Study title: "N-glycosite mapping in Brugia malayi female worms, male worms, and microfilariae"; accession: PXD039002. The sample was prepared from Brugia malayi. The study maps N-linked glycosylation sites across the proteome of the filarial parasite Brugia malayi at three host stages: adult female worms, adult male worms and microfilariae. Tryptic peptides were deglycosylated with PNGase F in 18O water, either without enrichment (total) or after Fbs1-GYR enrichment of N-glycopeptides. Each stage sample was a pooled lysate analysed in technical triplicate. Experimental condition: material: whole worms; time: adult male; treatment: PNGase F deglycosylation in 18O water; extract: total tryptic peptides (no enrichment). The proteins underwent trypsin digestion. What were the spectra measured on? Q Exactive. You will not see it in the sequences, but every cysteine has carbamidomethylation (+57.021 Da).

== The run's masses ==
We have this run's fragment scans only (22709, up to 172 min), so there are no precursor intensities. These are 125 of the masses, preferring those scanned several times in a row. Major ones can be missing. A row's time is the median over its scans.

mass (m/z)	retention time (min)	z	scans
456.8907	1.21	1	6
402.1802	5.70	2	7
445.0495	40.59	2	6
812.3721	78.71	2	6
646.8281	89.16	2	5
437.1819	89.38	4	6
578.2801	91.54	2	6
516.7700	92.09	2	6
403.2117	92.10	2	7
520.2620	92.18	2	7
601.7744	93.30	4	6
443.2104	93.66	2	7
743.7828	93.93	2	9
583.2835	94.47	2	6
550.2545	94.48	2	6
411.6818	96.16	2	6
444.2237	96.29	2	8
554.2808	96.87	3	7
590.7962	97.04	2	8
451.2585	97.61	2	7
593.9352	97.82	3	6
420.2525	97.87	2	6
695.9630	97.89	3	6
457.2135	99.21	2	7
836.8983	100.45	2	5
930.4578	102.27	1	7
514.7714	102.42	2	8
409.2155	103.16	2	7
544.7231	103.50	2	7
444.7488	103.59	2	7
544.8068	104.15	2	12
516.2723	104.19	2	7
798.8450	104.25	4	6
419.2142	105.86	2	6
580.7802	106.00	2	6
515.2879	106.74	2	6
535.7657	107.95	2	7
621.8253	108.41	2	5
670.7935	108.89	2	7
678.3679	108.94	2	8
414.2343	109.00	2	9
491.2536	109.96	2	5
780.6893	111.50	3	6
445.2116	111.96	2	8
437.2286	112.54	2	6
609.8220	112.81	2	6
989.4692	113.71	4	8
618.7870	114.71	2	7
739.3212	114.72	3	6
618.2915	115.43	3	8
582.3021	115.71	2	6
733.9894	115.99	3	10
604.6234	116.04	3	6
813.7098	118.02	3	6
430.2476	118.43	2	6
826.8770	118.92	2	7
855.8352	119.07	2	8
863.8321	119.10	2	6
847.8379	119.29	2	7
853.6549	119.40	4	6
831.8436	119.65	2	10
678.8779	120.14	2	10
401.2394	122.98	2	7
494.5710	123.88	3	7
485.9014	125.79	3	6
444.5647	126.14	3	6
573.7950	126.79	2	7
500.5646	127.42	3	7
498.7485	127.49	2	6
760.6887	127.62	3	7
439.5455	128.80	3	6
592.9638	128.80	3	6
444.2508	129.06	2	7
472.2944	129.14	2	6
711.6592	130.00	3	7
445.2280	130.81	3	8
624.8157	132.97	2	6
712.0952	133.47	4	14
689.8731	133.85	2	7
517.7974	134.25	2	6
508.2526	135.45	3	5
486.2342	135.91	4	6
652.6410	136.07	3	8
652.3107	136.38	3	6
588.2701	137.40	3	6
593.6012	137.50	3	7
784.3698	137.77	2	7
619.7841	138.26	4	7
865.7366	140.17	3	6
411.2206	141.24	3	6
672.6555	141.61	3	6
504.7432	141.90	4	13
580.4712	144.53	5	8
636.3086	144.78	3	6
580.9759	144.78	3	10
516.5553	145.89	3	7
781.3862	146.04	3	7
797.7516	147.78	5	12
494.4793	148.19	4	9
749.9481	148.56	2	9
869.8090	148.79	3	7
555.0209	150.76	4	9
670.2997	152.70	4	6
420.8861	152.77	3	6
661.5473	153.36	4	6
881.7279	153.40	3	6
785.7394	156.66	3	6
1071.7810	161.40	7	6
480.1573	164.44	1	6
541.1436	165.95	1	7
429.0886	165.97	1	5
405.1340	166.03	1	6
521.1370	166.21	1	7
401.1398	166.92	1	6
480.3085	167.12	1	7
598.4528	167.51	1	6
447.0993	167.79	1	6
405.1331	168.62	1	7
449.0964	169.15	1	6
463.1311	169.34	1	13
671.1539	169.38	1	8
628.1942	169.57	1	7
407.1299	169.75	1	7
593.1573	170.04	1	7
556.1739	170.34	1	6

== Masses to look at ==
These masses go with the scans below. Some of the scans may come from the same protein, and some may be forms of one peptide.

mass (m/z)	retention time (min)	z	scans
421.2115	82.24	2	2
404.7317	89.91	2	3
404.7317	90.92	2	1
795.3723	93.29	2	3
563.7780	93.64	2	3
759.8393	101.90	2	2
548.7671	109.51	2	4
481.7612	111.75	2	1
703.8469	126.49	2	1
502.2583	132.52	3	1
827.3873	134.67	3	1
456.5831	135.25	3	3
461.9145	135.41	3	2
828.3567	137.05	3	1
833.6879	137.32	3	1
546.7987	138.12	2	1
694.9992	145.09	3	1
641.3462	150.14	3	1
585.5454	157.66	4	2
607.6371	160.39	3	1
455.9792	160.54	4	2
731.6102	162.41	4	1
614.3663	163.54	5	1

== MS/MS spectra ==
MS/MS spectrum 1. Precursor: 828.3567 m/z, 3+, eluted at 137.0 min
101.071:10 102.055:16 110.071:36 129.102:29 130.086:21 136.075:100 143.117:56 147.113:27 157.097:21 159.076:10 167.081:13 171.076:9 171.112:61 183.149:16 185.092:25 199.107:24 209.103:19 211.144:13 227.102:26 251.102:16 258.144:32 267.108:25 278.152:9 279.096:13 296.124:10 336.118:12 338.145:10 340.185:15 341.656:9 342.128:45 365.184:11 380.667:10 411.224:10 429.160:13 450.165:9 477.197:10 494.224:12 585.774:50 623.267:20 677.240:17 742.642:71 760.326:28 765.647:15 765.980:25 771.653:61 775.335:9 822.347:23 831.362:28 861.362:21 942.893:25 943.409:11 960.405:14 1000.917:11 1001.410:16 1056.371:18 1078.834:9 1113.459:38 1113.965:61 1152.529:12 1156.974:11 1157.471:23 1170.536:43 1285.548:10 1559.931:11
Proposed sequence: VASPEDYGDYTDPLEAHEESMK
Probability: 99%
Other contenders: nothing close
Explained peaks: [(147.113, "y1"), (278.152, "y2"), (365.184, "y3"), (494.224, "y4"), (623.267, "y5"), (760.326, "y6"), (380.667, "y6²⁺"), (831.362, "y7"), (960.405, "y8"), (1170.536, "y10"), (585.774, "y10²⁺"), (775.335, "y13²⁺"), (861.362, "y15²⁺"), (942.893, "y16²⁺"), (1113.459, "y19²⁺"), (742.642, "y19³⁺"), (1156.974, "y20²⁺"), (771.653, "y20³⁺"), (171.112, "b2"), (258.144, "b3"), (129.102, "y1-H2O"), (130.086, "y1-NH3"), (477.197, "y4-NH3"), (1152.529, "y10-H2O"), (143.117, "a2"), (822.347, "p-H2O³⁺"), (157.097, "internal SP-CO"), (159.076, "internal AS"), (167.081, "internal SP-H2O"), (183.149, "internal PL-CO"), (185.092, "internal SP"), (199.107, "internal PE-CO"), (209.103, "internal AH"), (211.144, "internal PL"), (227.102, "internal PE"), (251.102, "internal DY-CO"), (267.108, "internal HE"), (279.096, "internal DY"), (336.118, "internal DYG"), (338.145, "internal EAH"), (340.185, "internal PLE"), (342.128, "internal PED"), (411.224, "internal PLEA"), (429.160, "internal SPED"), (677.240, "internal PEDYGD"), (102.055, "immonium E"), (110.071, "immonium H"), (136.075, "immonium Y"), (1113.965, "y19²⁺ 13C"), (1157.471, "y20²⁺ 13C")]

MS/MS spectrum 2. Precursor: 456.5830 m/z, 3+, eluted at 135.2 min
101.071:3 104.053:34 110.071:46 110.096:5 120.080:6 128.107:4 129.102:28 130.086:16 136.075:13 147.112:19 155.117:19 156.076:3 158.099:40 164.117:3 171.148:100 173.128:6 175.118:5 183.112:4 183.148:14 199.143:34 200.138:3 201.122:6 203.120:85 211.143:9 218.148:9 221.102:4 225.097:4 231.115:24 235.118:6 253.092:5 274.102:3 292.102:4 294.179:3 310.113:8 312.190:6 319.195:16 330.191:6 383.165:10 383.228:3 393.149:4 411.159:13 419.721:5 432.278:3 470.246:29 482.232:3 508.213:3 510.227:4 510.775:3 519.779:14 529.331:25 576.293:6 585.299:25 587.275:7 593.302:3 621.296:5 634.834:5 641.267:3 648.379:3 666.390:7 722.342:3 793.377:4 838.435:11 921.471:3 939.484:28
Proposed sequence: VVMVTGDHPITAK
Probability: 99%
Other contenders: nothing close
Explained peaks: [(147.112, "y1"), (218.148, "y2"), (319.195, "y3"), (432.278, "y4"), (529.331, "y5"), (666.390, "y6"), (838.435, "y8"), (419.721, "y8²⁺"), (939.484, "y9"), (470.246, "y9²⁺"), (519.779, "y10²⁺"), (585.299, "y11²⁺"), (634.834, "y12²⁺"), (199.143, "b2"), (129.102, "y1-H2O"), (130.086, "y1-NH3"), (200.138, "y2-H2O"), (201.122, "y2-NH3"), (648.379, "y6-H2O"), (921.471, "y9-H2O"), (510.775, "y10-H2O²⁺"), (576.293, "y11-H2O²⁺"), (171.148, "a2"), (183.148, "internal PI-CO"), (203.120, "internal VM-CO"), (211.143, "internal PI"), (225.097, "internal DH-CO"), (231.115, "internal VM"), (235.118, "internal HP"), (253.092, "internal DH"), (274.102, "internal TGD"), (294.179, "internal PIT-H2O"), (310.113, "internal GDH"), (312.190, "internal PIT"), (383.228, "internal PITA"), (411.159, "internal TGDH"), (104.053, "immonium M"), (110.071, "immonium H")]

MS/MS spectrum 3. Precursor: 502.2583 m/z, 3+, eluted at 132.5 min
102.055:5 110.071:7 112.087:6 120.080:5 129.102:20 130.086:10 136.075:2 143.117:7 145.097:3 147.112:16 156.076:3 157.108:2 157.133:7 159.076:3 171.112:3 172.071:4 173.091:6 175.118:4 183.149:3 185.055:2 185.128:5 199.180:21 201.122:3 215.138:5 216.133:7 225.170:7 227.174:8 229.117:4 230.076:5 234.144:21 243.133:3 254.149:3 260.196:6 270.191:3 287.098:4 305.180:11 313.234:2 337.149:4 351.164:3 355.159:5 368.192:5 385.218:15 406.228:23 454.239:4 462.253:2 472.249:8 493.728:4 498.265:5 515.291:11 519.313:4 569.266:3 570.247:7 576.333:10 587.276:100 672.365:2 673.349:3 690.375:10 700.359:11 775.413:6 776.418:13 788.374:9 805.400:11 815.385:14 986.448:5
Proposed sequence: RLDSDIDNGLTASK
Probability: 99%
Other contenders: nothing close
Explained peaks: [(147.112, "y1"), (234.144, "y2"), (305.180, "y3"), (406.228, "y4"), (519.313, "y5"), (576.333, "y6"), (690.375, "y7"), (805.400, "y8"), (270.191, "b2"), (385.218, "b3"), (472.249, "b4"), (587.276, "b5"), (700.359, "b6"), (815.385, "b7"), (986.448, "b9"), (493.728, "b9²⁺"), (129.102, "y1-H2O"), (130.086, "y1-NH3"), (216.133, "y2-H2O"), (672.365, "y7-H2O"), (673.349, "y7-NH3"), (788.374, "y8-NH3"), (368.192, "b3-NH3"), (454.239, "b4-H2O"), (569.266, "b5-H2O"), (570.247, "b5-NH3"), (143.117, "internal GL-CO"), (145.097, "internal TA-CO"), (159.076, "internal AS"), (171.112, "internal GL"), (172.071, "internal NG"), (173.091, "internal TA"), (201.122, "internal LD-CO"), (215.138, "internal LT"), (229.117, "internal LD"), (230.076, "internal DN"), (287.098, "internal DNG"), (112.087, "immonium R-NH3")]

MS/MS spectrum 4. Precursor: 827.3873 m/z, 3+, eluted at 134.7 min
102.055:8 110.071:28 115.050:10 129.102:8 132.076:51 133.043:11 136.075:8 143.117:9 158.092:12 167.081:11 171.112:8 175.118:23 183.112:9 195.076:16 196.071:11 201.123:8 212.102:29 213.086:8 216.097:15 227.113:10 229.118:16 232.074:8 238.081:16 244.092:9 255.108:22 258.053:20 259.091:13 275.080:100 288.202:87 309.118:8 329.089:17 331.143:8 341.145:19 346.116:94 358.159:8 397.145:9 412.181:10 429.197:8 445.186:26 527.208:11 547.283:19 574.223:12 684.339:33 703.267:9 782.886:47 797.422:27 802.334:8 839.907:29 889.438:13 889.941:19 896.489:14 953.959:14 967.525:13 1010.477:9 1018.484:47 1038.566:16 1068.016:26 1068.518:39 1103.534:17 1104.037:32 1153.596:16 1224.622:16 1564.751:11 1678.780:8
Proposed sequence: NCAVEEVNPNEADAAVIHGSDLR
Probability: 99%
Other contenders: nothing close
Explained peaks: [(175.118, "y1"), (288.202, "y2"), (547.283, "y5"), (684.339, "y6"), (797.422, "y7"), (896.489, "y8"), (967.525, "y9"), (1038.566, "y10"), (1153.596, "y11"), (1224.622, "y12"), (1564.751, "y15"), (782.886, "y15²⁺"), (839.907, "y16²⁺"), (889.438, "y17²⁺"), (953.959, "y18²⁺"), (1018.484, "y19²⁺"), (1068.016, "y20²⁺"), (1103.534, "y21²⁺"), (275.080, "b2"), (346.116, "b3"), (445.186, "b4"), (574.223, "b5"), (703.267, "b6"), (802.334, "b7"), (158.092, "y1-NH3"), (258.053, "b2-NH3"), (329.089, "b3-NH3"), (143.117, "internal AV-CO"), (171.112, "internal AV"), (201.123, "internal VE-CO"), (212.102, "internal NP"), (216.097, "internal NE-CO"), (229.118, "internal VE"), (232.074, "internal CA"), (244.092, "internal NE"), (259.091, "internal EE"), (331.143, "internal CAV"), (341.145, "internal PNE"), (358.159, "internal VEE"), (397.145, "internal HGSD"), (412.181, "internal PNEA"), (429.197, "internal AVEE"), (527.208, "internal PNEAD"), (102.055, "immonium E"), (110.071, "immonium H"), (133.043, "immonium C(cam)"), (889.941, "y17²⁺ 13C"), (1068.518, "y20²⁺ 13C"), (1104.037, "y21²⁺ 13C")]

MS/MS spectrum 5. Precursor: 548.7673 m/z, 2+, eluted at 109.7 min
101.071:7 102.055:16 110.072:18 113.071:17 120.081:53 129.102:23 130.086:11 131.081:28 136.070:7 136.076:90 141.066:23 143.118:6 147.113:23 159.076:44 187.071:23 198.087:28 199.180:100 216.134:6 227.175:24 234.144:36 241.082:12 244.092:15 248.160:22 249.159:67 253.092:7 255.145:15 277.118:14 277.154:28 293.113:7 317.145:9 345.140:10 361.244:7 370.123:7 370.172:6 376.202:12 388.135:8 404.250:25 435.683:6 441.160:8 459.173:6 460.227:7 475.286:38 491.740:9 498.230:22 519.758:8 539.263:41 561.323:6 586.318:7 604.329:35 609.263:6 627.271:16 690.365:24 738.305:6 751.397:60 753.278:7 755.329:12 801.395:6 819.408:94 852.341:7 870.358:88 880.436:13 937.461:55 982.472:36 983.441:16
Proposed sequence: LIDQEGADHV
Probability: 99%
Other contenders: nothing close
Explained peaks: [(255.145, "y2"), (370.172, "y3"), (498.230, "y5"), (627.271, "y6"), (755.329, "y7"), (870.358, "y8"), (435.683, "y8²⁺"), (983.441, "y9"), (227.175, "b2"), (609.263, "y6-H2O"), (738.305, "y7-NH3"), (852.341, "y8-H2O"), (199.180, "a2"), (244.092, "internal GAD"), (101.071, "immonium Q"), (102.055, "immonium E"), (110.072, "immonium H")]

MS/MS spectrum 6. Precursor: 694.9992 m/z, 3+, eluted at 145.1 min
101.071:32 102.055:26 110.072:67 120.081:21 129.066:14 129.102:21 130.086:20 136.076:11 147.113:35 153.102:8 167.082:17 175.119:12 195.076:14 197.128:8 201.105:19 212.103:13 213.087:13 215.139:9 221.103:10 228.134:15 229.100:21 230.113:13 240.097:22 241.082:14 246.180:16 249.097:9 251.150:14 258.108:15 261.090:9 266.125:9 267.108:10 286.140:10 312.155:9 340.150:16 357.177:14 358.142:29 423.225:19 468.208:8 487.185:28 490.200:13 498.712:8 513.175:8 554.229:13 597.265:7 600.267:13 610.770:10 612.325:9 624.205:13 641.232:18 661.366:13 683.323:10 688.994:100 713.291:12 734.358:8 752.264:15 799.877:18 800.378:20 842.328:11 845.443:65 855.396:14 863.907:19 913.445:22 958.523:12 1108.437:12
Proposed sequence: QEVQMDEHQIPMEELVK
Probability: 99%
Other contenders: nothing close
Explained peaks: [(147.113, "y1"), (246.180, "y2"), (845.443, "y7"), (423.225, "y7²⁺"), (958.523, "y8"), (612.325, "y10²⁺"), (734.358, "y12²⁺"), (799.877, "y13²⁺"), (863.907, "y14²⁺"), (913.445, "y15²⁺"), (258.108, "b2"), (357.177, "b3"), (129.102, "y1-H2O"), (130.086, "y1-NH3"), (855.396, "y14-NH3²⁺"), (240.097, "b2-H2O"), (241.082, "b2-NH3"), (340.150, "b3-NH3"), (468.208, "b4-NH3"), (713.291, "b6-H2O"), (842.328, "b7-H2O"), (490.200, "b8-H2O²⁺"), (1108.437, "b9-NH3"), (554.229, "b9-H2O²⁺"), (610.770, "b10-H2O²⁺"), (101.071, "a1"), (230.113, "a2"), (688.994, "p-H2O³⁺"), (201.105, "internal PM-CO"), (228.134, "internal VQ"), (229.100, "internal PM"), (249.097, "internal EH-H2O"), (261.090, "internal ME"), (266.125, "internal HQ"), (267.108, "internal EH"), (358.142, "internal PME"), (487.185, "internal PMEE"), (513.175, "internal MDEH"), (600.267, "internal PMEEL"), (102.055, "immonium E"), (110.072, "immonium H"), (800.378, "y13²⁺ 13C")]

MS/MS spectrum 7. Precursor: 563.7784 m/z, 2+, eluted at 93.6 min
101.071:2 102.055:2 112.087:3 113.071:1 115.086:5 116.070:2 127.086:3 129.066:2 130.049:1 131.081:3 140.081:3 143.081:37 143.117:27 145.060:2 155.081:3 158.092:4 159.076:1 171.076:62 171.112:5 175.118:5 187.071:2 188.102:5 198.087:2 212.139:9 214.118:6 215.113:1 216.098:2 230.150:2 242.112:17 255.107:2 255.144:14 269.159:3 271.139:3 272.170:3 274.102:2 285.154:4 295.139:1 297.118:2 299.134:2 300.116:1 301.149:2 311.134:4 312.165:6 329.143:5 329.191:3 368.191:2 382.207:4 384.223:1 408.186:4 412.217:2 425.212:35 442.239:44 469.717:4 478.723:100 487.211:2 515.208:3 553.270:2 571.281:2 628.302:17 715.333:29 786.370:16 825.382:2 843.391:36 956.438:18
Proposed sequence: GLP(+15.99)GASGEP(+15.99)GPR
Probability: 90%
Other contenders: nothing close
Explained peaks: [(175.118, "y1"), (272.170, "y2"), (329.191, "y3"), (442.239, "y4"), (571.281, "y5"), (628.302, "y6"), (715.333, "y7"), (786.370, "y8"), (843.391, "y9"), (956.438, "y10"), (478.723, "y10²⁺"), (171.112, "b2"), (412.217, "b5"), (158.092, "y1-NH3"), (255.144, "y2-NH3"), (312.165, "y3-NH3"), (425.212, "y4-NH3"), (553.270, "y5-H2O"), (825.382, "y9-H2O"), (469.717, "y10-H2O²⁺"), (143.117, "a2"), (384.223, "a5"), (101.071, "internal GA-CO"), (127.086, "internal GP-CO"), (129.066, "internal GA"), (131.081, "internal AS-CO"), (143.081, "internal P(+15.99)G-CO"), (145.060, "internal SG"), (155.081, "internal GP"), (159.076, "internal AS"), (171.076, "internal P(+15.99)G"), (187.071, "internal GE"), (198.087, "internal GAS-H2O"), (216.098, "internal GAS"), (242.112, "internal P(+15.99)GA"), (274.102, "internal SGE"), (300.116, "internal GEP(+15.99)"), (329.143, "internal P(+15.99)GAS"), (515.208, "internal P(+15.99)GASGE"), (102.055, "immonium E"), (112.087, "immonium R-NH3")]

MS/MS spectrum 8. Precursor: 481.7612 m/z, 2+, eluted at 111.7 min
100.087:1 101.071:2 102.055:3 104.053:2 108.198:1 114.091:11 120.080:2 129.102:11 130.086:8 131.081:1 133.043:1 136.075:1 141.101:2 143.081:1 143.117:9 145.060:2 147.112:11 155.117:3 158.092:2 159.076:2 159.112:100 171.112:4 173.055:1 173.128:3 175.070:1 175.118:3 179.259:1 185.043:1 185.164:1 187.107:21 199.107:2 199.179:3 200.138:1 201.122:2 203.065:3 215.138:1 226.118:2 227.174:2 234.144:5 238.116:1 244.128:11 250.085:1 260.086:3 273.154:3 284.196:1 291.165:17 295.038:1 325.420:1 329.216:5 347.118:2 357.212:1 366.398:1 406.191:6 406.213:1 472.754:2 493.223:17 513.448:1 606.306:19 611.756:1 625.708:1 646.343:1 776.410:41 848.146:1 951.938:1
Proposed sequence: SVGIISDGSK
Probability: 99%
Other contenders: nothing close
Explained peaks: [(147.112, "y1"), (234.144, "y2"), (291.165, "y3"), (406.191, "y4"), (493.223, "y5"), (606.306, "y6"), (776.410, "y8"), (187.107, "b2"), (244.128, "b3"), (357.212, "b4"), (129.102, "y1-H2O"), (130.086, "y1-NH3"), (273.154, "y3-H2O"), (226.118, "b3-H2O"), (159.112, "a2"), (329.216, "a4"), (472.754, "p-H2O²⁺"), (143.117, "internal GI-CO"), (145.060, "internal GS"), (171.112, "internal GI"), (173.055, "internal DG"), (173.128, "internal IS-CO"), (175.070, "internal SD-CO"), (199.179, "internal II-CO"), (201.122, "internal IS"), (203.065, "internal SD"), (227.174, "internal II"), (260.086, "internal SDG"), (284.196, "internal GII"), (347.118, "internal SDGS")]

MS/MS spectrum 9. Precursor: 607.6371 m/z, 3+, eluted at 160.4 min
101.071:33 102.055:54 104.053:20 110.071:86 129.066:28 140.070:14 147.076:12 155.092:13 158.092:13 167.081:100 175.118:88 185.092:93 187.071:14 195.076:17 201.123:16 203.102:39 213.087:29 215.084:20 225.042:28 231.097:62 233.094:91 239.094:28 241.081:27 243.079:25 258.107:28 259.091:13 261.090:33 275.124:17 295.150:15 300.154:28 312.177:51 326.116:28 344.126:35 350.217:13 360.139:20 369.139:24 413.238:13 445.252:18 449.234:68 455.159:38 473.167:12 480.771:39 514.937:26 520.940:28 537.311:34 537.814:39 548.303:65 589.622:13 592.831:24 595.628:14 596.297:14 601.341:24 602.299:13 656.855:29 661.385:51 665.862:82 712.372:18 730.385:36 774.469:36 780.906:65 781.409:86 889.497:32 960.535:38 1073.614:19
Proposed sequence: EMTEEQLADIIVHHR
Probability: 99%
Other contenders: nothing close
Explained peaks: [(175.118, "y1"), (312.177, "y2"), (449.234, "y3"), (548.303, "y4"), (661.385, "y5"), (774.469, "y6"), (889.497, "y7"), (445.252, "y7²⁺"), (960.535, "y8"), (480.771, "y8²⁺"), (1073.614, "y9"), (537.311, "y9²⁺"), (601.341, "y10²⁺"), (665.862, "y11²⁺"), (730.385, "y12²⁺"), (780.906, "y13²⁺"), (520.940, "y13³⁺"), (261.090, "b2"), (158.092, "y1-NH3"), (295.150, "y2-NH3"), (592.831, "y10-NH3²⁺"), (656.855, "y11-H2O²⁺"), (243.079, "b2-H2O"), (344.126, "b3-H2O"), (473.167, "b4-H2O"), (102.055, "a1"), (233.094, "a2"), (187.071, "internal AD"), (203.102, "internal TE-CO"), (213.087, "internal TE-H2O"), (231.097, "internal TE"), (241.081, "internal EE-H2O"), (258.107, "internal EQ"), (259.091, "internal EE"), (275.124, "internal HH"), (300.154, "internal LAD"), (350.217, "internal IVH"), (360.139, "internal TEE"), (413.238, "internal LADI"), (101.071, "immonium Q"), (104.053, "immonium M"), (110.071, "immonium H"), (537.814, "y9²⁺ 13C"), (781.409, "y13²⁺ 13C")]

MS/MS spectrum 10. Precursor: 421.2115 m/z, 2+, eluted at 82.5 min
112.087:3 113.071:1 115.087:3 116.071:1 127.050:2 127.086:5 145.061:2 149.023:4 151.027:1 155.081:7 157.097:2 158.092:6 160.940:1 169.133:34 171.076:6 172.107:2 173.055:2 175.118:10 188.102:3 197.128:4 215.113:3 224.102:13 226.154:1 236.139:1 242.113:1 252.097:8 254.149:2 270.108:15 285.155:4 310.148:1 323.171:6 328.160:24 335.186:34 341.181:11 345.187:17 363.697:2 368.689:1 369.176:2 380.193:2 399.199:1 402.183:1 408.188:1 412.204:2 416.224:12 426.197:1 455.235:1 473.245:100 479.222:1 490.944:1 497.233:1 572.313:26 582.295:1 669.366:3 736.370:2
Proposed sequence: DGPVGAP(+15.99)GR
Probability: 75%
Other contenders: nothing close
Explained peaks: [(175.118, "y1"), (345.187, "y3"), (416.224, "y4"), (473.245, "y5"), (572.313, "y6"), (669.366, "y7"), (335.186, "y7²⁺"), (363.697, "y8²⁺"), (173.055, "b2"), (270.108, "b3"), (369.176, "b4"), (426.197, "b5"), (497.233, "b6"), (158.092, "y1-NH3"), (215.113, "y2-NH3"), (328.160, "y3-NH3"), (399.199, "y4-NH3"), (252.097, "b3-H2O"), (408.188, "b5-H2O"), (479.222, "b6-H2O"), (145.061, "a2"), (242.113, "a3"), (341.181, "a4"), (412.204, "p-H2O²⁺"), (127.086, "internal GP-CO"), (155.081, "internal GP"), (157.097, "internal VG"), (169.133, "internal PV-CO"), (171.076, "internal P(+15.99)G"), (197.128, "internal PV"), (254.149, "internal GPV"), (112.087, "immonium R-NH3")]

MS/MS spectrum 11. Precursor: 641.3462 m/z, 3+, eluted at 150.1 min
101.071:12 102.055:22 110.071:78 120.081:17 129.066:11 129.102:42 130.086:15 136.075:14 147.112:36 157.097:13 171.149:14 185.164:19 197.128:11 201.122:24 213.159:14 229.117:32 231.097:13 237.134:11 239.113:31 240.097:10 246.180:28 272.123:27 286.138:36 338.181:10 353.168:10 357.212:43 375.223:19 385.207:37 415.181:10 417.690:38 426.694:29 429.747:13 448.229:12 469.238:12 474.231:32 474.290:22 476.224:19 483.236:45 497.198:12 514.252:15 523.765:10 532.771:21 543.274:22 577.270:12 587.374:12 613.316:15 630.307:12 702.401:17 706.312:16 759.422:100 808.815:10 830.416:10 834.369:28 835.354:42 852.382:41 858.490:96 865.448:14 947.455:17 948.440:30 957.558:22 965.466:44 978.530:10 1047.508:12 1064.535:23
Proposed sequence: QQVHTEELVVGDIVEVK
Probability: 99%
Other contenders: nothing close
Explained peaks: [(147.112, "y1"), (246.180, "y2"), (375.223, "y3"), (474.290, "y4"), (587.374, "y5"), (702.401, "y6"), (759.422, "y7"), (858.490, "y8"), (429.747, "y8²⁺"), (957.558, "y9"), (852.382, "b7"), (426.694, "b7²⁺"), (965.466, "b8"), (483.236, "b8²⁺"), (1064.535, "b9"), (532.771, "b9²⁺"), (129.102, "y1-H2O"), (130.086, "y1-NH3"), (357.212, "y3-H2O"), (239.113, "b2-H2O"), (240.097, "b2-NH3"), (338.181, "b3-H2O"), (476.224, "b4-NH3"), (577.270, "b5-NH3"), (706.312, "b6-NH3"), (353.168, "b6-H2O²⁺"), (834.369, "b7-H2O"), (835.354, "b7-NH3"), (417.690, "b7-H2O²⁺"), (947.455, "b8-H2O"), (948.440, "b8-NH3"), (474.231, "b8-H2O²⁺"), (1047.508, "b9-NH3"), (523.765, "b9-H2O²⁺"), (830.416, "b15-NH3²⁺"), (101.071, "a1"), (157.097, "internal VG"), (185.164, "internal LV-CO"), (201.122, "internal DI-CO"), (213.159, "internal LV"), (229.117, "internal DI"), (231.097, "internal TE"), (237.134, "internal VH"), (272.123, "internal VGD"), (286.138, "internal GDI"), (385.207, "internal VGDI"), (497.198, "internal HTEE"), (102.055, "immonium E"), (110.071, "immonium H")]

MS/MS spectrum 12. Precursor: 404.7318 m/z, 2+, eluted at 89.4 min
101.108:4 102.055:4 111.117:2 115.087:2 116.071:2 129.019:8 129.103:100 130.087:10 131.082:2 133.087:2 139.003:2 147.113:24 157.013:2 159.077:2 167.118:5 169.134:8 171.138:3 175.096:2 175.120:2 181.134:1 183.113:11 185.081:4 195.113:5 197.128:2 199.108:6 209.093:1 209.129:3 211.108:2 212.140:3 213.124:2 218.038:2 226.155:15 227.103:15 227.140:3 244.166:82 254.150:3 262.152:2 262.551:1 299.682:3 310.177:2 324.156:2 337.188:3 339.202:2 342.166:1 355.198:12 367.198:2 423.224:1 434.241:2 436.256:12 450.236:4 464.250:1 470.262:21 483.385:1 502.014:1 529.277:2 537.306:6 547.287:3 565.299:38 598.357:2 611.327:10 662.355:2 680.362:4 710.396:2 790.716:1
Proposed sequence: (-17.03)-QVKPEPK
Probability: 99%
Other contenders: nothing close
Explained peaks: [(147.113, "y1"), (244.166, "y2"), (470.262, "y4"), (598.357, "y5"), (299.682, "y5²⁺"), (211.108, "b2"), (339.202, "b3"), (436.256, "b4"), (565.299, "b5"), (662.355, "b6"), (129.103, "y1-H2O"), (130.087, "y1-NH3"), (226.155, "y2-H2O"), (227.140, "y2-NH3"), (355.198, "y3-H2O"), (547.287, "b5-H2O"), (183.113, "a2"), (537.306, "a5"), (199.108, "internal PE-CO"), (209.093, "internal PE-H2O"), (227.103, "internal PE"), (324.156, "internal PEP"), (101.108, "immonium K"), (102.055, "immonium E")]

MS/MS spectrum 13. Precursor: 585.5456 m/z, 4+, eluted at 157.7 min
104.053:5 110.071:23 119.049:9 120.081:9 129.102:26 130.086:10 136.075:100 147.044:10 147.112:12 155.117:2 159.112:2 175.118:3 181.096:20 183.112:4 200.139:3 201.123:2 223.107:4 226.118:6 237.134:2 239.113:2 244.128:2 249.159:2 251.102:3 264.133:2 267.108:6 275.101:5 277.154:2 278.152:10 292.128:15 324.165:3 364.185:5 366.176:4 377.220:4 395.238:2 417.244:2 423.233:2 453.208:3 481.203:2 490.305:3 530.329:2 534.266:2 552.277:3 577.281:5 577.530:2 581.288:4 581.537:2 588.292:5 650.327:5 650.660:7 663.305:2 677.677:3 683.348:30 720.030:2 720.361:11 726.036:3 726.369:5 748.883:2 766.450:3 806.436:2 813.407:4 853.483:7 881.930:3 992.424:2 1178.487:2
Proposed sequence: YQVSVHEVDDADKSYLLVMK
Probability: 99%
Other contenders: nothing close
Explained peaks: [(147.112, "y1"), (278.152, "y2"), (377.220, "y3"), (490.305, "y4"), (766.450, "y6"), (853.483, "y7"), (748.883, "y13²⁺"), (813.407, "y14²⁺"), (881.930, "y15²⁺"), (588.292, "y15³⁺"), (650.327, "y17³⁺"), (683.348, "y18³⁺"), (726.036, "y19³⁺"), (292.128, "b2"), (129.102, "y1-H2O"), (130.086, "y1-NH3"), (275.101, "b2-NH3"), (264.133, "a2"), (581.288, "p-NH3⁴⁺"), (223.107, "internal SY-CO"), (237.134, "internal VH"), (239.113, "internal HE-CO"), (244.128, "internal DK"), (249.159, "internal YL-CO"), (251.102, "internal SY"), (267.108, "internal HE"), (277.154, "internal YL"), (324.165, "internal SVH"), (364.185, "internal SYL"), (366.176, "internal VHE"), (423.233, "internal VSVH"), (453.208, "internal SVHE"), (481.203, "internal HEVD"), (104.053, "immonium M"), (110.071, "immonium H"), (136.075, "immonium Y"), (581.537, "p-NH3⁴⁺ 13C"), (650.660, "y17³⁺ 13C"), (726.369, "y19³⁺ 13C")]

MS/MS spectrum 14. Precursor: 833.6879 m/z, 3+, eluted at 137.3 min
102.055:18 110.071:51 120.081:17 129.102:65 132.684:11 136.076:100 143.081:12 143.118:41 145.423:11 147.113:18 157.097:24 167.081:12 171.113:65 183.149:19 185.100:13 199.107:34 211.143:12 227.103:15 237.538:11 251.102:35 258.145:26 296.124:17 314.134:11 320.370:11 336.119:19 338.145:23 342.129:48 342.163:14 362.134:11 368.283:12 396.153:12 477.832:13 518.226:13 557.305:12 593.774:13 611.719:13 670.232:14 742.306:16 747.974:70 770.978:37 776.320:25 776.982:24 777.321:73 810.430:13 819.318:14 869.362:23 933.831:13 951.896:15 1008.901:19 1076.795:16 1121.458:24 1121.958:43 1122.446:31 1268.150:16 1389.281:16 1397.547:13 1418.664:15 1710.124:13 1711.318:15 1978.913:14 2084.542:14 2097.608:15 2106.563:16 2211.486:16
Compared with scan 1, the neutral mass is about 15.99 Da heavier. Recurring here: scan 1's b2, b3 and y1. Shifted by that mass, divided by the ion's charge: scan 1's y6 to 776.320, y10²⁺ to 593.774, y15²⁺ to 869.362, y19²⁺ to 1121.458, y19³⁺ to 747.974.
Proposed sequence: VASPEDYGDYTDPLEAHEESM(+15.99)K
Probability: 90%
Other contenders: nothing close
Explained peaks: [(147.113, "y1"), (776.320, "y6"), (593.774, "y10²⁺"), (869.362, "y15²⁺"), (1121.458, "y19²⁺"), (747.974, "y19³⁺"), (776.982, "y20³⁺"), (171.113, "b2"), (258.145, "b3"), (129.102, "y1-H2O"), (143.118, "a2"), (296.124, "internal SPE-H2O"), (314.134, "internal SPE"), (336.119, "internal DYG"), (338.145, "internal EAH"), (342.129, "internal PED"), (396.153, "internal HEE"), (102.055, "immonium E"), (110.071, "immonium H"), (136.076, "immonium Y"), (1121.958, "y19²⁺ 13C")]

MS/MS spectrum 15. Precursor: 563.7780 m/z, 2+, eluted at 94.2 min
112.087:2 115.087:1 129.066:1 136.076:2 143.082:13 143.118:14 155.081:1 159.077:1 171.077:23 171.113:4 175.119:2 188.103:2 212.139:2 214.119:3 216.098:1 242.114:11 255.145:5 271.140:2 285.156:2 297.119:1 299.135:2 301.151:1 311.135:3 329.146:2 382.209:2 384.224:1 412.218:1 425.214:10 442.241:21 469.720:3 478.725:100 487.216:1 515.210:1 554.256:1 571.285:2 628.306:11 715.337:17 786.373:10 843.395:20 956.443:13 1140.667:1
Same precursor as scan 7. The peaks in common include that scan's y4, y5, y6, y7, y8, y9, y10 and y10²⁺.
Proposed sequence: GLP(+15.99)GASGEP(+15.99)GPR
Probability: 70%
Other contenders: nothing close
Explained peaks: [(175.119, "y1"), (442.241, "y4"), (571.285, "y5"), (628.306, "y6"), (715.337, "y7"), (786.373, "y8"), (843.395, "y9"), (956.443, "y10"), (478.725, "y10²⁺"), (171.113, "b2"), (412.218, "b5"), (255.145, "y2-NH3"), (425.214, "y4-NH3"), (554.256, "y5-NH3"), (469.720, "y10-H2O²⁺"), (143.118, "a2"), (384.224, "a5"), (129.066, "internal GA"), (143.082, "internal P(+15.99)G-CO"), (155.081, "internal GP"), (159.077, "internal AS"), (171.077, "internal P(+15.99)G"), (216.098, "internal GAS"), (242.114, "internal P(+15.99)GA"), (329.146, "internal P(+15.99)GAS"), (515.210, "internal P(+15.99)GASGE"), (112.087, "immonium R-NH3")]

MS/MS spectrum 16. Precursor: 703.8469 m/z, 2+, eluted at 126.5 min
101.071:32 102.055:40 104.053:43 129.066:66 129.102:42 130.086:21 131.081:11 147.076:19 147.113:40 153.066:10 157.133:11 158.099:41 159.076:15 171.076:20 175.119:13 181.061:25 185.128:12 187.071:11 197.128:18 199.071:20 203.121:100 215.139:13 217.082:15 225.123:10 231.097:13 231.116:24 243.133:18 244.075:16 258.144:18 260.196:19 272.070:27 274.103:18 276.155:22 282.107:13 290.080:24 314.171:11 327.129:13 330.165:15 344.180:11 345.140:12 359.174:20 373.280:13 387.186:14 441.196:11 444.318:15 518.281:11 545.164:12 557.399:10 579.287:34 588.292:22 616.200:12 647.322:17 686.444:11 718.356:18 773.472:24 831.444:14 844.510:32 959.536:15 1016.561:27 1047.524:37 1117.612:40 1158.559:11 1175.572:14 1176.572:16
Proposed sequence: ECTGDASEIALLK
Probability: 99%
Other contenders: nothing close
Explained peaks: [(147.113, "y1"), (260.196, "y2"), (373.280, "y3"), (444.318, "y4"), (557.399, "y5"), (686.444, "y6"), (773.472, "y7"), (844.510, "y8"), (959.536, "y9"), (1016.561, "y10"), (1117.612, "y11"), (290.080, "b2"), (129.102, "y1-H2O"), (130.086, "y1-NH3"), (272.070, "b2-H2O"), (545.164, "b5-H2O"), (616.200, "b6-H2O"), (102.055, "a1"), (274.103, "internal TGD"), (314.171, "internal EIA"), (330.165, "internal SEI"), (345.140, "internal TGDA")]

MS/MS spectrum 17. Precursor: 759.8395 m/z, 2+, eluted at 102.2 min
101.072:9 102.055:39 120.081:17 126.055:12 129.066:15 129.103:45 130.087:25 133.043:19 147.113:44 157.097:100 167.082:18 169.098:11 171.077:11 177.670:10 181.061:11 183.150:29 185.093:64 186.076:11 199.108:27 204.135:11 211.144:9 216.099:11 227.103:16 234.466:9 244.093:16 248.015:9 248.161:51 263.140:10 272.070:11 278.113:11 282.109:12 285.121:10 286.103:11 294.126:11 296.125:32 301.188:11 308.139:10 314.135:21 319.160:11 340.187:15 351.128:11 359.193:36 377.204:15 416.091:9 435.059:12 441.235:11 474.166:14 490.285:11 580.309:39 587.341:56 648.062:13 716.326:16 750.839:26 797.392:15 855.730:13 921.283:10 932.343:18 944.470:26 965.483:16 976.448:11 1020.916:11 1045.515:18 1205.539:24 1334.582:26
Proposed sequence: SPECTNENPLETK
Probability: 99%
Other contenders: nothing close
Explained peaks: [(147.113, "y1"), (248.161, "y2"), (377.204, "y3"), (490.285, "y4"), (587.341, "y5"), (944.470, "y8"), (1045.515, "y9"), (1205.539, "y10"), (1334.582, "y11"), (716.326, "y12²⁺"), (185.093, "b2"), (314.135, "b3"), (474.166, "b4"), (932.343, "b8"), (129.103, "y1-H2O"), (130.087, "y1-NH3"), (359.193, "y3-H2O"), (167.082, "b2-H2O"), (296.125, "b3-H2O"), (157.097, "a2"), (750.839, "p-H2O²⁺"), (183.150, "internal PL-CO"), (199.108, "internal PE-CO"), (211.144, "internal PL"), (216.099, "internal TN"), (227.103, "internal PE"), (244.093, "internal NE"), (340.187, "internal PLE"), (441.235, "internal PLET"), (102.055, "immonium E"), (133.043, "immonium C(cam)")]

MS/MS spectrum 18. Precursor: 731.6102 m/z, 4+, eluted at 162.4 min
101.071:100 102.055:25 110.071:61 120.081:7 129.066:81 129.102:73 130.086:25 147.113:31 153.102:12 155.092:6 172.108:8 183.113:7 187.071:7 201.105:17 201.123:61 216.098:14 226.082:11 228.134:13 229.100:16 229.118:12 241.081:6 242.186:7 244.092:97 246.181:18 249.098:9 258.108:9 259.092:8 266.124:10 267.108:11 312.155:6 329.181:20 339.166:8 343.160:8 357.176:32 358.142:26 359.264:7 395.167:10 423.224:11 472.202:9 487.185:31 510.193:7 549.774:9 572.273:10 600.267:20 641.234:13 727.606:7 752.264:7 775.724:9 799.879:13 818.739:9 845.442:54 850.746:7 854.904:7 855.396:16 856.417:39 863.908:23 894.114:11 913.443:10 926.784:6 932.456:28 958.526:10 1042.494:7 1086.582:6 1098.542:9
Compared with scan 6, the neutral mass is about 840.44 Da heavier. Shared peaks include that scan's y1, y2, y7, y7²⁺, y8, y13²⁺, y14²⁺ and y15²⁺. Shifted by that mass: that scan's b2 to 1098.542 (b10 here).
Proposed sequence: GADINELKQEVQMDEHQIPMEELVK
Probability: 99%
Other contenders: nothing close
Explained peaks: [(147.113, "y1"), (246.181, "y2"), (359.264, "y3"), (845.442, "y7"), (423.224, "y7²⁺"), (958.526, "y8"), (1086.582, "y9"), (799.879, "y13²⁺"), (863.908, "y14²⁺"), (913.443, "y15²⁺"), (856.417, "y21³⁺"), (894.114, "y22³⁺"), (932.456, "y23³⁺"), (129.066, "b2"), (244.092, "b3"), (357.176, "b4"), (600.267, "b6"), (1098.542, "b10"), (549.774, "b10²⁺"), (129.102, "y1-H2O"), (130.086, "y1-NH3"), (854.904, "y14-H2O²⁺"), (855.396, "y14-NH3²⁺"), (226.082, "b3-H2O"), (339.166, "b4-H2O"), (101.071, "a2"), (216.098, "a3"), (329.181, "a4"), (187.071, "internal AD"), (201.105, "internal PM-CO"), (201.123, "internal DI-CO"), (228.134, "internal IN"), (229.100, "internal PM"), (229.118, "internal DI"), (241.081, "internal EE-H2O"), (242.186, "internal LK"), (249.098, "internal EH-H2O"), (258.108, "internal QE"), (259.092, "internal EE"), (266.124, "internal HQ"), (267.108, "internal EH"), (343.160, "internal DIN"), (358.142, "internal PME"), (395.167, "internal EHQ"), (472.202, "internal DINE"), (487.185, "internal PMEE"), (510.193, "internal DEHQ"), (102.055, "immonium E"), (110.071, "immonium H")]

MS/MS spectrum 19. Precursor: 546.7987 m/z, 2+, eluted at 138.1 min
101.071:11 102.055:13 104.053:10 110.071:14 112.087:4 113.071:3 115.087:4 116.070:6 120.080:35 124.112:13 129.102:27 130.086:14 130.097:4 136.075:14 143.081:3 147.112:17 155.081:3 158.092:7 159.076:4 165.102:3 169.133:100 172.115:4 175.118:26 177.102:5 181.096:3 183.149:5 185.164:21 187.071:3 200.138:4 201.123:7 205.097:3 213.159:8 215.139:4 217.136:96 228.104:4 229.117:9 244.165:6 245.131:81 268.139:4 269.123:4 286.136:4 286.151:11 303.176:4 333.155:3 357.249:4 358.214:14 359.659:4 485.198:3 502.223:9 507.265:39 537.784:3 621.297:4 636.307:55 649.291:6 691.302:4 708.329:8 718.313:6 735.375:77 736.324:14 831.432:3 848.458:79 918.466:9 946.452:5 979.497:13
Proposed sequence: LMIVEGFQR
Probability: 99%
Other contenders: nothing close
Explained peaks: [(175.118, "y1"), (303.176, "y2"), (507.265, "y4"), (636.307, "y5"), (735.375, "y6"), (848.458, "y7"), (979.497, "y8"), (245.131, "b2"), (358.214, "b3"), (918.466, "b8"), (158.092, "y1-NH3"), (286.151, "y2-NH3"), (831.432, "y7-NH3"), (217.136, "a2"), (537.784, "p-H2O²⁺"), (159.076, "internal EG-CO"), (177.102, "internal GF-CO"), (185.164, "internal IV-CO"), (187.071, "internal EG"), (201.123, "internal VE-CO"), (205.097, "internal GF"), (213.159, "internal IV"), (229.117, "internal VE"), (286.136, "internal VEG"), (333.155, "internal GFQ"), (101.071, "immonium Q"), (102.055, "immonium E"), (104.053, "immonium M"), (112.087, "immonium R-NH3"), (120.080, "immonium F")]

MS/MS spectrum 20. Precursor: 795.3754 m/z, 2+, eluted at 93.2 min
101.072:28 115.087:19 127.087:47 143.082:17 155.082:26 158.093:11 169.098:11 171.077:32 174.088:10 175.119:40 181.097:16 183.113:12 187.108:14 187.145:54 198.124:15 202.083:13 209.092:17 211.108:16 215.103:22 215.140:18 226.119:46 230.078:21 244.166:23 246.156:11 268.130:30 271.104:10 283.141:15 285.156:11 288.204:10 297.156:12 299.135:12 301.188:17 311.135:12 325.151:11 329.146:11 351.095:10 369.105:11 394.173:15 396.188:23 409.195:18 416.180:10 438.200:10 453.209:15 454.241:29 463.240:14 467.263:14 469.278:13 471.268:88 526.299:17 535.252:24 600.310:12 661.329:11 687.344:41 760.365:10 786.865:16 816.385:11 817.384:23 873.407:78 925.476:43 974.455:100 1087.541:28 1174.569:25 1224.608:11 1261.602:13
Proposed sequence: VDNSSLTGESEPQAR
Probability: 99%
Other contenders: nothing close
Explained peaks: [(175.119, "y1"), (246.156, "y2"), (471.268, "y4"), (600.310, "y5"), (687.344, "y6"), (816.385, "y7"), (873.407, "y8"), (974.455, "y9"), (1087.541, "y10"), (1174.569, "y11"), (1261.602, "y12"), (215.103, "b2"), (329.146, "b3"), (416.180, "b4"), (158.093, "y1-NH3"), (454.241, "y4-NH3"), (311.135, "b3-H2O"), (187.108, "a2"), (786.865, "p-NH3²⁺"), (174.088, "internal NS-CO"), (187.145, "internal LT-CO"), (198.124, "internal PQ-CO"), (202.083, "internal NS"), (215.140, "internal LT"), (226.119, "internal PQ"), (230.078, "internal DN"), (297.156, "internal PQA"), (101.072, "immonium Q")]

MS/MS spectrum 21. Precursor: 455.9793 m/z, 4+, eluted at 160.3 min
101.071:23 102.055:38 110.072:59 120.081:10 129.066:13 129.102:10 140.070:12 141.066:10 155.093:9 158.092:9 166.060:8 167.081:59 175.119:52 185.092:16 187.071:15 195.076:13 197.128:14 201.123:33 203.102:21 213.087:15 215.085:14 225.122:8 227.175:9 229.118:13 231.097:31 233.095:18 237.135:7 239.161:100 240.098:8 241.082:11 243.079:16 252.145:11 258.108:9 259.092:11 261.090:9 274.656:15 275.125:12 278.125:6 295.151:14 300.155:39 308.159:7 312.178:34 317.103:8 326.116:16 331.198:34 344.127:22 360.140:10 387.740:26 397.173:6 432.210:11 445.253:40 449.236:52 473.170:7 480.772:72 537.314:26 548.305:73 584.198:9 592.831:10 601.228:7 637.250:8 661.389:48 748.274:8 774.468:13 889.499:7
The same neutral mass as scan 9, in a different charge state and at about the same time. Recurring here: that scan's y3, y4, y5, y6, y7, y7²⁺, y8²⁺ and y9²⁺.
Proposed sequence: EMTEEQLADIIVHHR
Probability: 99%
Other contenders: nothing close
Explained peaks: [(175.119, "y1"), (312.178, "y2"), (449.236, "y3"), (225.122, "y3²⁺"), (548.305, "y4"), (274.656, "y4²⁺"), (661.389, "y5"), (331.198, "y5²⁺"), (774.468, "y6"), (387.740, "y6²⁺"), (889.499, "y7"), (445.253, "y7²⁺"), (480.772, "y8²⁺"), (537.314, "y9²⁺"), (261.090, "b2"), (748.274, "b6"), (158.092, "y1-NH3"), (295.151, "y2-NH3"), (432.210, "y3-NH3"), (592.831, "y10-NH3²⁺"), (243.079, "b2-H2O"), (344.127, "b3-H2O"), (473.170, "b4-H2O"), (102.055, "a1"), (233.095, "a2"), (187.071, "internal AD"), (201.123, "internal DI-CO"), (203.102, "internal TE-CO"), (213.087, "internal TE-H2O"), (227.175, "internal II"), (229.118, "internal DI"), (231.097, "internal TE"), (237.135, "internal VH"), (240.098, "internal EQ-H2O"), (241.082, "internal EE-H2O"), (258.108, "internal EQ"), (259.092, "internal EE"), (275.125, "internal HH"), (300.155, "internal LAD"), (360.140, "internal TEE"), (101.071, "immonium Q"), (110.072, "immonium H")]

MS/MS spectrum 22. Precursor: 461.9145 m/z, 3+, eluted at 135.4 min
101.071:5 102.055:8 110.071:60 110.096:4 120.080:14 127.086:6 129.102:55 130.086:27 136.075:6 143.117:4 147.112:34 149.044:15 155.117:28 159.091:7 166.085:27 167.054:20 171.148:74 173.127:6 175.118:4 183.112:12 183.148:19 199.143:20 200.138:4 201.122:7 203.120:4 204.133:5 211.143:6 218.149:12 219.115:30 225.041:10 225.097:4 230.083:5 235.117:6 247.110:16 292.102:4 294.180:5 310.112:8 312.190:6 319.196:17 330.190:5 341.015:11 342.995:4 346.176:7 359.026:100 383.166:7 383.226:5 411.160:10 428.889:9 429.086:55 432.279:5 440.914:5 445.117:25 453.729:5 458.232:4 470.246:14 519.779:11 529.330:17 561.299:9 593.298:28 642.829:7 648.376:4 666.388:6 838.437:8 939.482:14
Relative to scan 2, the neutral mass is about 15.99 Da heavier. Recurring here: scan 2's y3, y4, y5, y6, y8, y9, y9²⁺ and y10²⁺. Shifted by that mass, divided by the ion's charge: that scan's y11²⁺ to 593.298, y12²⁺ to 642.829.
Proposed sequence: VVM(+15.99)VTGDHPITAK
Probability: 99%
Other contenders: nothing close
Explained peaks: [(147.112, "y1"), (218.149, "y2"), (319.196, "y3"), (432.279, "y4"), (529.330, "y5"), (666.388, "y6"), (838.437, "y8"), (939.482, "y9"), (470.246, "y9²⁺"), (519.779, "y10²⁺"), (593.298, "y11²⁺"), (642.829, "y12²⁺"), (428.889, "y12³⁺"), (199.143, "b2"), (346.176, "b3"), (129.102, "y1-H2O"), (130.086, "y1-NH3"), (200.138, "y2-H2O"), (201.122, "y2-NH3"), (648.376, "y6-H2O"), (561.299, "y11-CH4SO²⁺"), (171.148, "a2"), (294.180, "internal PIT-H2O"), (310.112, "internal GDH"), (312.190, "internal PIT"), (383.226, "internal PITA"), (411.160, "internal TGDH"), (110.071, "immonium H")]

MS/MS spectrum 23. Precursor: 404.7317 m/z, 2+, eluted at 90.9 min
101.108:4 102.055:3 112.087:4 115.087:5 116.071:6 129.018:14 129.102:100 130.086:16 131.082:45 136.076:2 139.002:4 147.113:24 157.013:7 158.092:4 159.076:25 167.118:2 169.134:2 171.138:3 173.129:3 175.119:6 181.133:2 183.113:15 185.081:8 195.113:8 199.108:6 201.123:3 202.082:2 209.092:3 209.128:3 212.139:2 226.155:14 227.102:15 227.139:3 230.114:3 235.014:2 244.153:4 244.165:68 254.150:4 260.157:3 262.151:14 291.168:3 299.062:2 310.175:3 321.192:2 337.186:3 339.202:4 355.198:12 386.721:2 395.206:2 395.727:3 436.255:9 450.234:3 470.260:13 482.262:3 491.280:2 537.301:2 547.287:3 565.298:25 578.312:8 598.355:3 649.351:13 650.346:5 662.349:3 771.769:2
Same precursor as scan 12, but 2 min later. Shared peaks include scan 12's b3, b4, b5, b6, y1, y2, y4 and y5.
Proposed sequence: (-17.03)-QVKPEPK
Probability: 98%
Other contenders: nothing close
Explained peaks: [(147.113, "y1"), (244.165, "y2"), (470.260, "y4"), (598.355, "y5"), (339.202, "b3"), (436.255, "b4"), (565.298, "b5"), (662.349, "b6"), (129.102, "y1-H2O"), (130.086, "y1-NH3"), (226.155, "y2-H2O"), (227.139, "y2-NH3"), (355.198, "y3-H2O"), (291.168, "y5-NH3²⁺"), (321.192, "b3-H2O"), (547.287, "b5-H2O"), (183.113, "a2"), (537.301, "a5"), (395.727, "p-H2O²⁺"), (101.108, "immonium K"), (102.055, "immonium E")]

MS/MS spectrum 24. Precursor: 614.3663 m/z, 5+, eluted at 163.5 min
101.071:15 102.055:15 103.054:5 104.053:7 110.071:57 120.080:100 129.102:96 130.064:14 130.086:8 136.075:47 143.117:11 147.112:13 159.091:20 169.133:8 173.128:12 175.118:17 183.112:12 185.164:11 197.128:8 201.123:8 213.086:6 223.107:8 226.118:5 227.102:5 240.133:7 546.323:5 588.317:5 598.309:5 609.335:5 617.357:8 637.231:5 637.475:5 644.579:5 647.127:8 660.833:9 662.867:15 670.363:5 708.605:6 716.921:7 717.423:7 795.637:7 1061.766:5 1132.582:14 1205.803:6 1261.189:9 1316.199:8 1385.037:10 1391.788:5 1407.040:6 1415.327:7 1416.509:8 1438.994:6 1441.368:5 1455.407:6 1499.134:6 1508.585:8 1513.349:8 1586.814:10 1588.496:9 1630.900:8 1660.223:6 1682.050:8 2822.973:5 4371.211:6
Proposed sequence: no reliable match

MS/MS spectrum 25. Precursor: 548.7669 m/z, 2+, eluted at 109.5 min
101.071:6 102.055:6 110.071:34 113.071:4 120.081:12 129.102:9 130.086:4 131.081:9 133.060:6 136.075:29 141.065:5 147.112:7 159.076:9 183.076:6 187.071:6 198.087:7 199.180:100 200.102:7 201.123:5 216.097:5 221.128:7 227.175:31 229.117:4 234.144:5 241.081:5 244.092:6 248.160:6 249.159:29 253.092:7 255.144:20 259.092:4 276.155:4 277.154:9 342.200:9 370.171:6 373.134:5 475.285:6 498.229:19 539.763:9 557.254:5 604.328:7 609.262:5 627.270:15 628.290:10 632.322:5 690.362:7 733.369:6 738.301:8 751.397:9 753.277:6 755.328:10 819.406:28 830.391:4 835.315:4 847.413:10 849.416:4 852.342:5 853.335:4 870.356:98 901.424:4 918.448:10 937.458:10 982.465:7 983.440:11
Same precursor as scan 5 and at about the same time. Shared peaks include that scan's b2, y2, y3, y5, y6, y7, y8 and y9.
Proposed sequence: LIDQEGADHV
Probability: 99%
Other contenders: nothing close
Explained peaks: [(255.144, "y2"), (370.171, "y3"), (498.229, "y5"), (627.270, "y6"), (755.328, "y7"), (870.356, "y8"), (983.440, "y9"), (227.175, "b2"), (342.200, "b3"), (609.262, "y6-H2O"), (738.301, "y7-NH3"), (852.342, "y8-H2O"), (853.335, "y8-NH3"), (199.180, "a2"), (539.763, "p-H2O²⁺"), (159.076, "internal EG-CO"), (187.071, "internal EG"), (201.123, "internal ID-CO"), (216.097, "internal DQ-CO"), (229.117, "internal ID"), (244.092, "internal DQ"), (253.092, "internal DH"), (373.134, "internal DQE"), (101.071, "immonium Q"), (102.055, "immonium E"), (110.071, "immonium H")]
Probable co-eluting peptide: AQEDLAVANTNLEEK, charge 3, m/z 548.94; its peaks: y1 147.112, b2 200.102, y2 276.155, b5 557.254, b6 628.290, y5 632.322, y6 733.369, y7 847.413, y8 918.448

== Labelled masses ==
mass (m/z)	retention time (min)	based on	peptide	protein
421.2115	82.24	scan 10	DGPVGAP(+15.99)GR (uncertain)	Bma-col-182, if the peptide is right
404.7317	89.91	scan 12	(-17.03)-QVKPEPK	Bma-col-182
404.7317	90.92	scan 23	(-17.03)-QVKPEPK	Bma-col-182
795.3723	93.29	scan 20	VDNSSLTGESEPQAR	bma-eat-6
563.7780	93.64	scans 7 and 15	GLP(+15.99)GASGEP(+15.99)GPR	Bma-col-182
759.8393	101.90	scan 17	SPECTNENPLETK	bma-eat-6
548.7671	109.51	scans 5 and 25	LIDQEGADHV	bma-cox-5b
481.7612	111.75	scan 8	SVGIISDGSK	bma-eat-6
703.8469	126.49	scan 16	ECTGDASEIALLK	bma-eat-6
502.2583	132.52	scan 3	RLDSDIDNGLTASK	bma-eat-6
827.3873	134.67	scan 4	NCAVEEVNPNEADAAVIHGSDLR	bma-eat-6
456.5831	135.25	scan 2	VVMVTGDHPITAK	bma-eat-6
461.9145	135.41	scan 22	VVM(+15.99)VTGDHPITAK	bma-eat-6
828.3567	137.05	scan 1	VASPEDYGDYTDPLEAHEESMK	bma-cox-5b
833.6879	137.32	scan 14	VASPEDYGDYTDPLEAHEESM(+15.99)K	bma-cox-5b
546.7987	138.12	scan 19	LMIVEGFQR	bma-eat-6
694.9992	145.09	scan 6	QEVQMDEHQIPMEELVK	bma-eat-6
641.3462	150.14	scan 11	QQVHTEELVVGDIVEVK	bma-eat-6
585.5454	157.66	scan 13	YQVSVHEVDDADKSYLLVMK	bma-eat-6
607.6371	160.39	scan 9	EMTEEQLADIIVHHR	bma-eat-6
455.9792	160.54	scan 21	EMTEEQLADIIVHHR	bma-eat-6
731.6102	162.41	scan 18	GADINELKQEVQMDEHQIPMEELVK	bma-eat-6
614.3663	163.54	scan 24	no label	-

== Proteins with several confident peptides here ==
- Scans 1, 5, 14 and 25: 2 peptides of BMA-CCO-1 (bma-cox-5b, A0A0J9Y6K2). These scans cover residues 34-55 and 129-138 of its 138 residues.
- Scans 2, 3, 4, 6, 8, 9, 11, 13, 16, 17, 18, 19, 20, 21 and 22: 13 peptides of Sodium/potassium-transporting ATPase subunit alpha (bma-eat-6, A0A0K0J331). These scans cover residues 18-56, 167-183, 202-229, 436-448, 478-497, 602-614, 619-628, 638-675 and 688-696 of its 1012 residues.
- Scans 7, 12 and 23: 2 peptides of BMA-COL-182, isoform b (Bma-col-182, A0A1I9G8C1). These scans cover residues 12-18 and 140-151 of its 422 residues. Scans 10 and 15 may belong here too.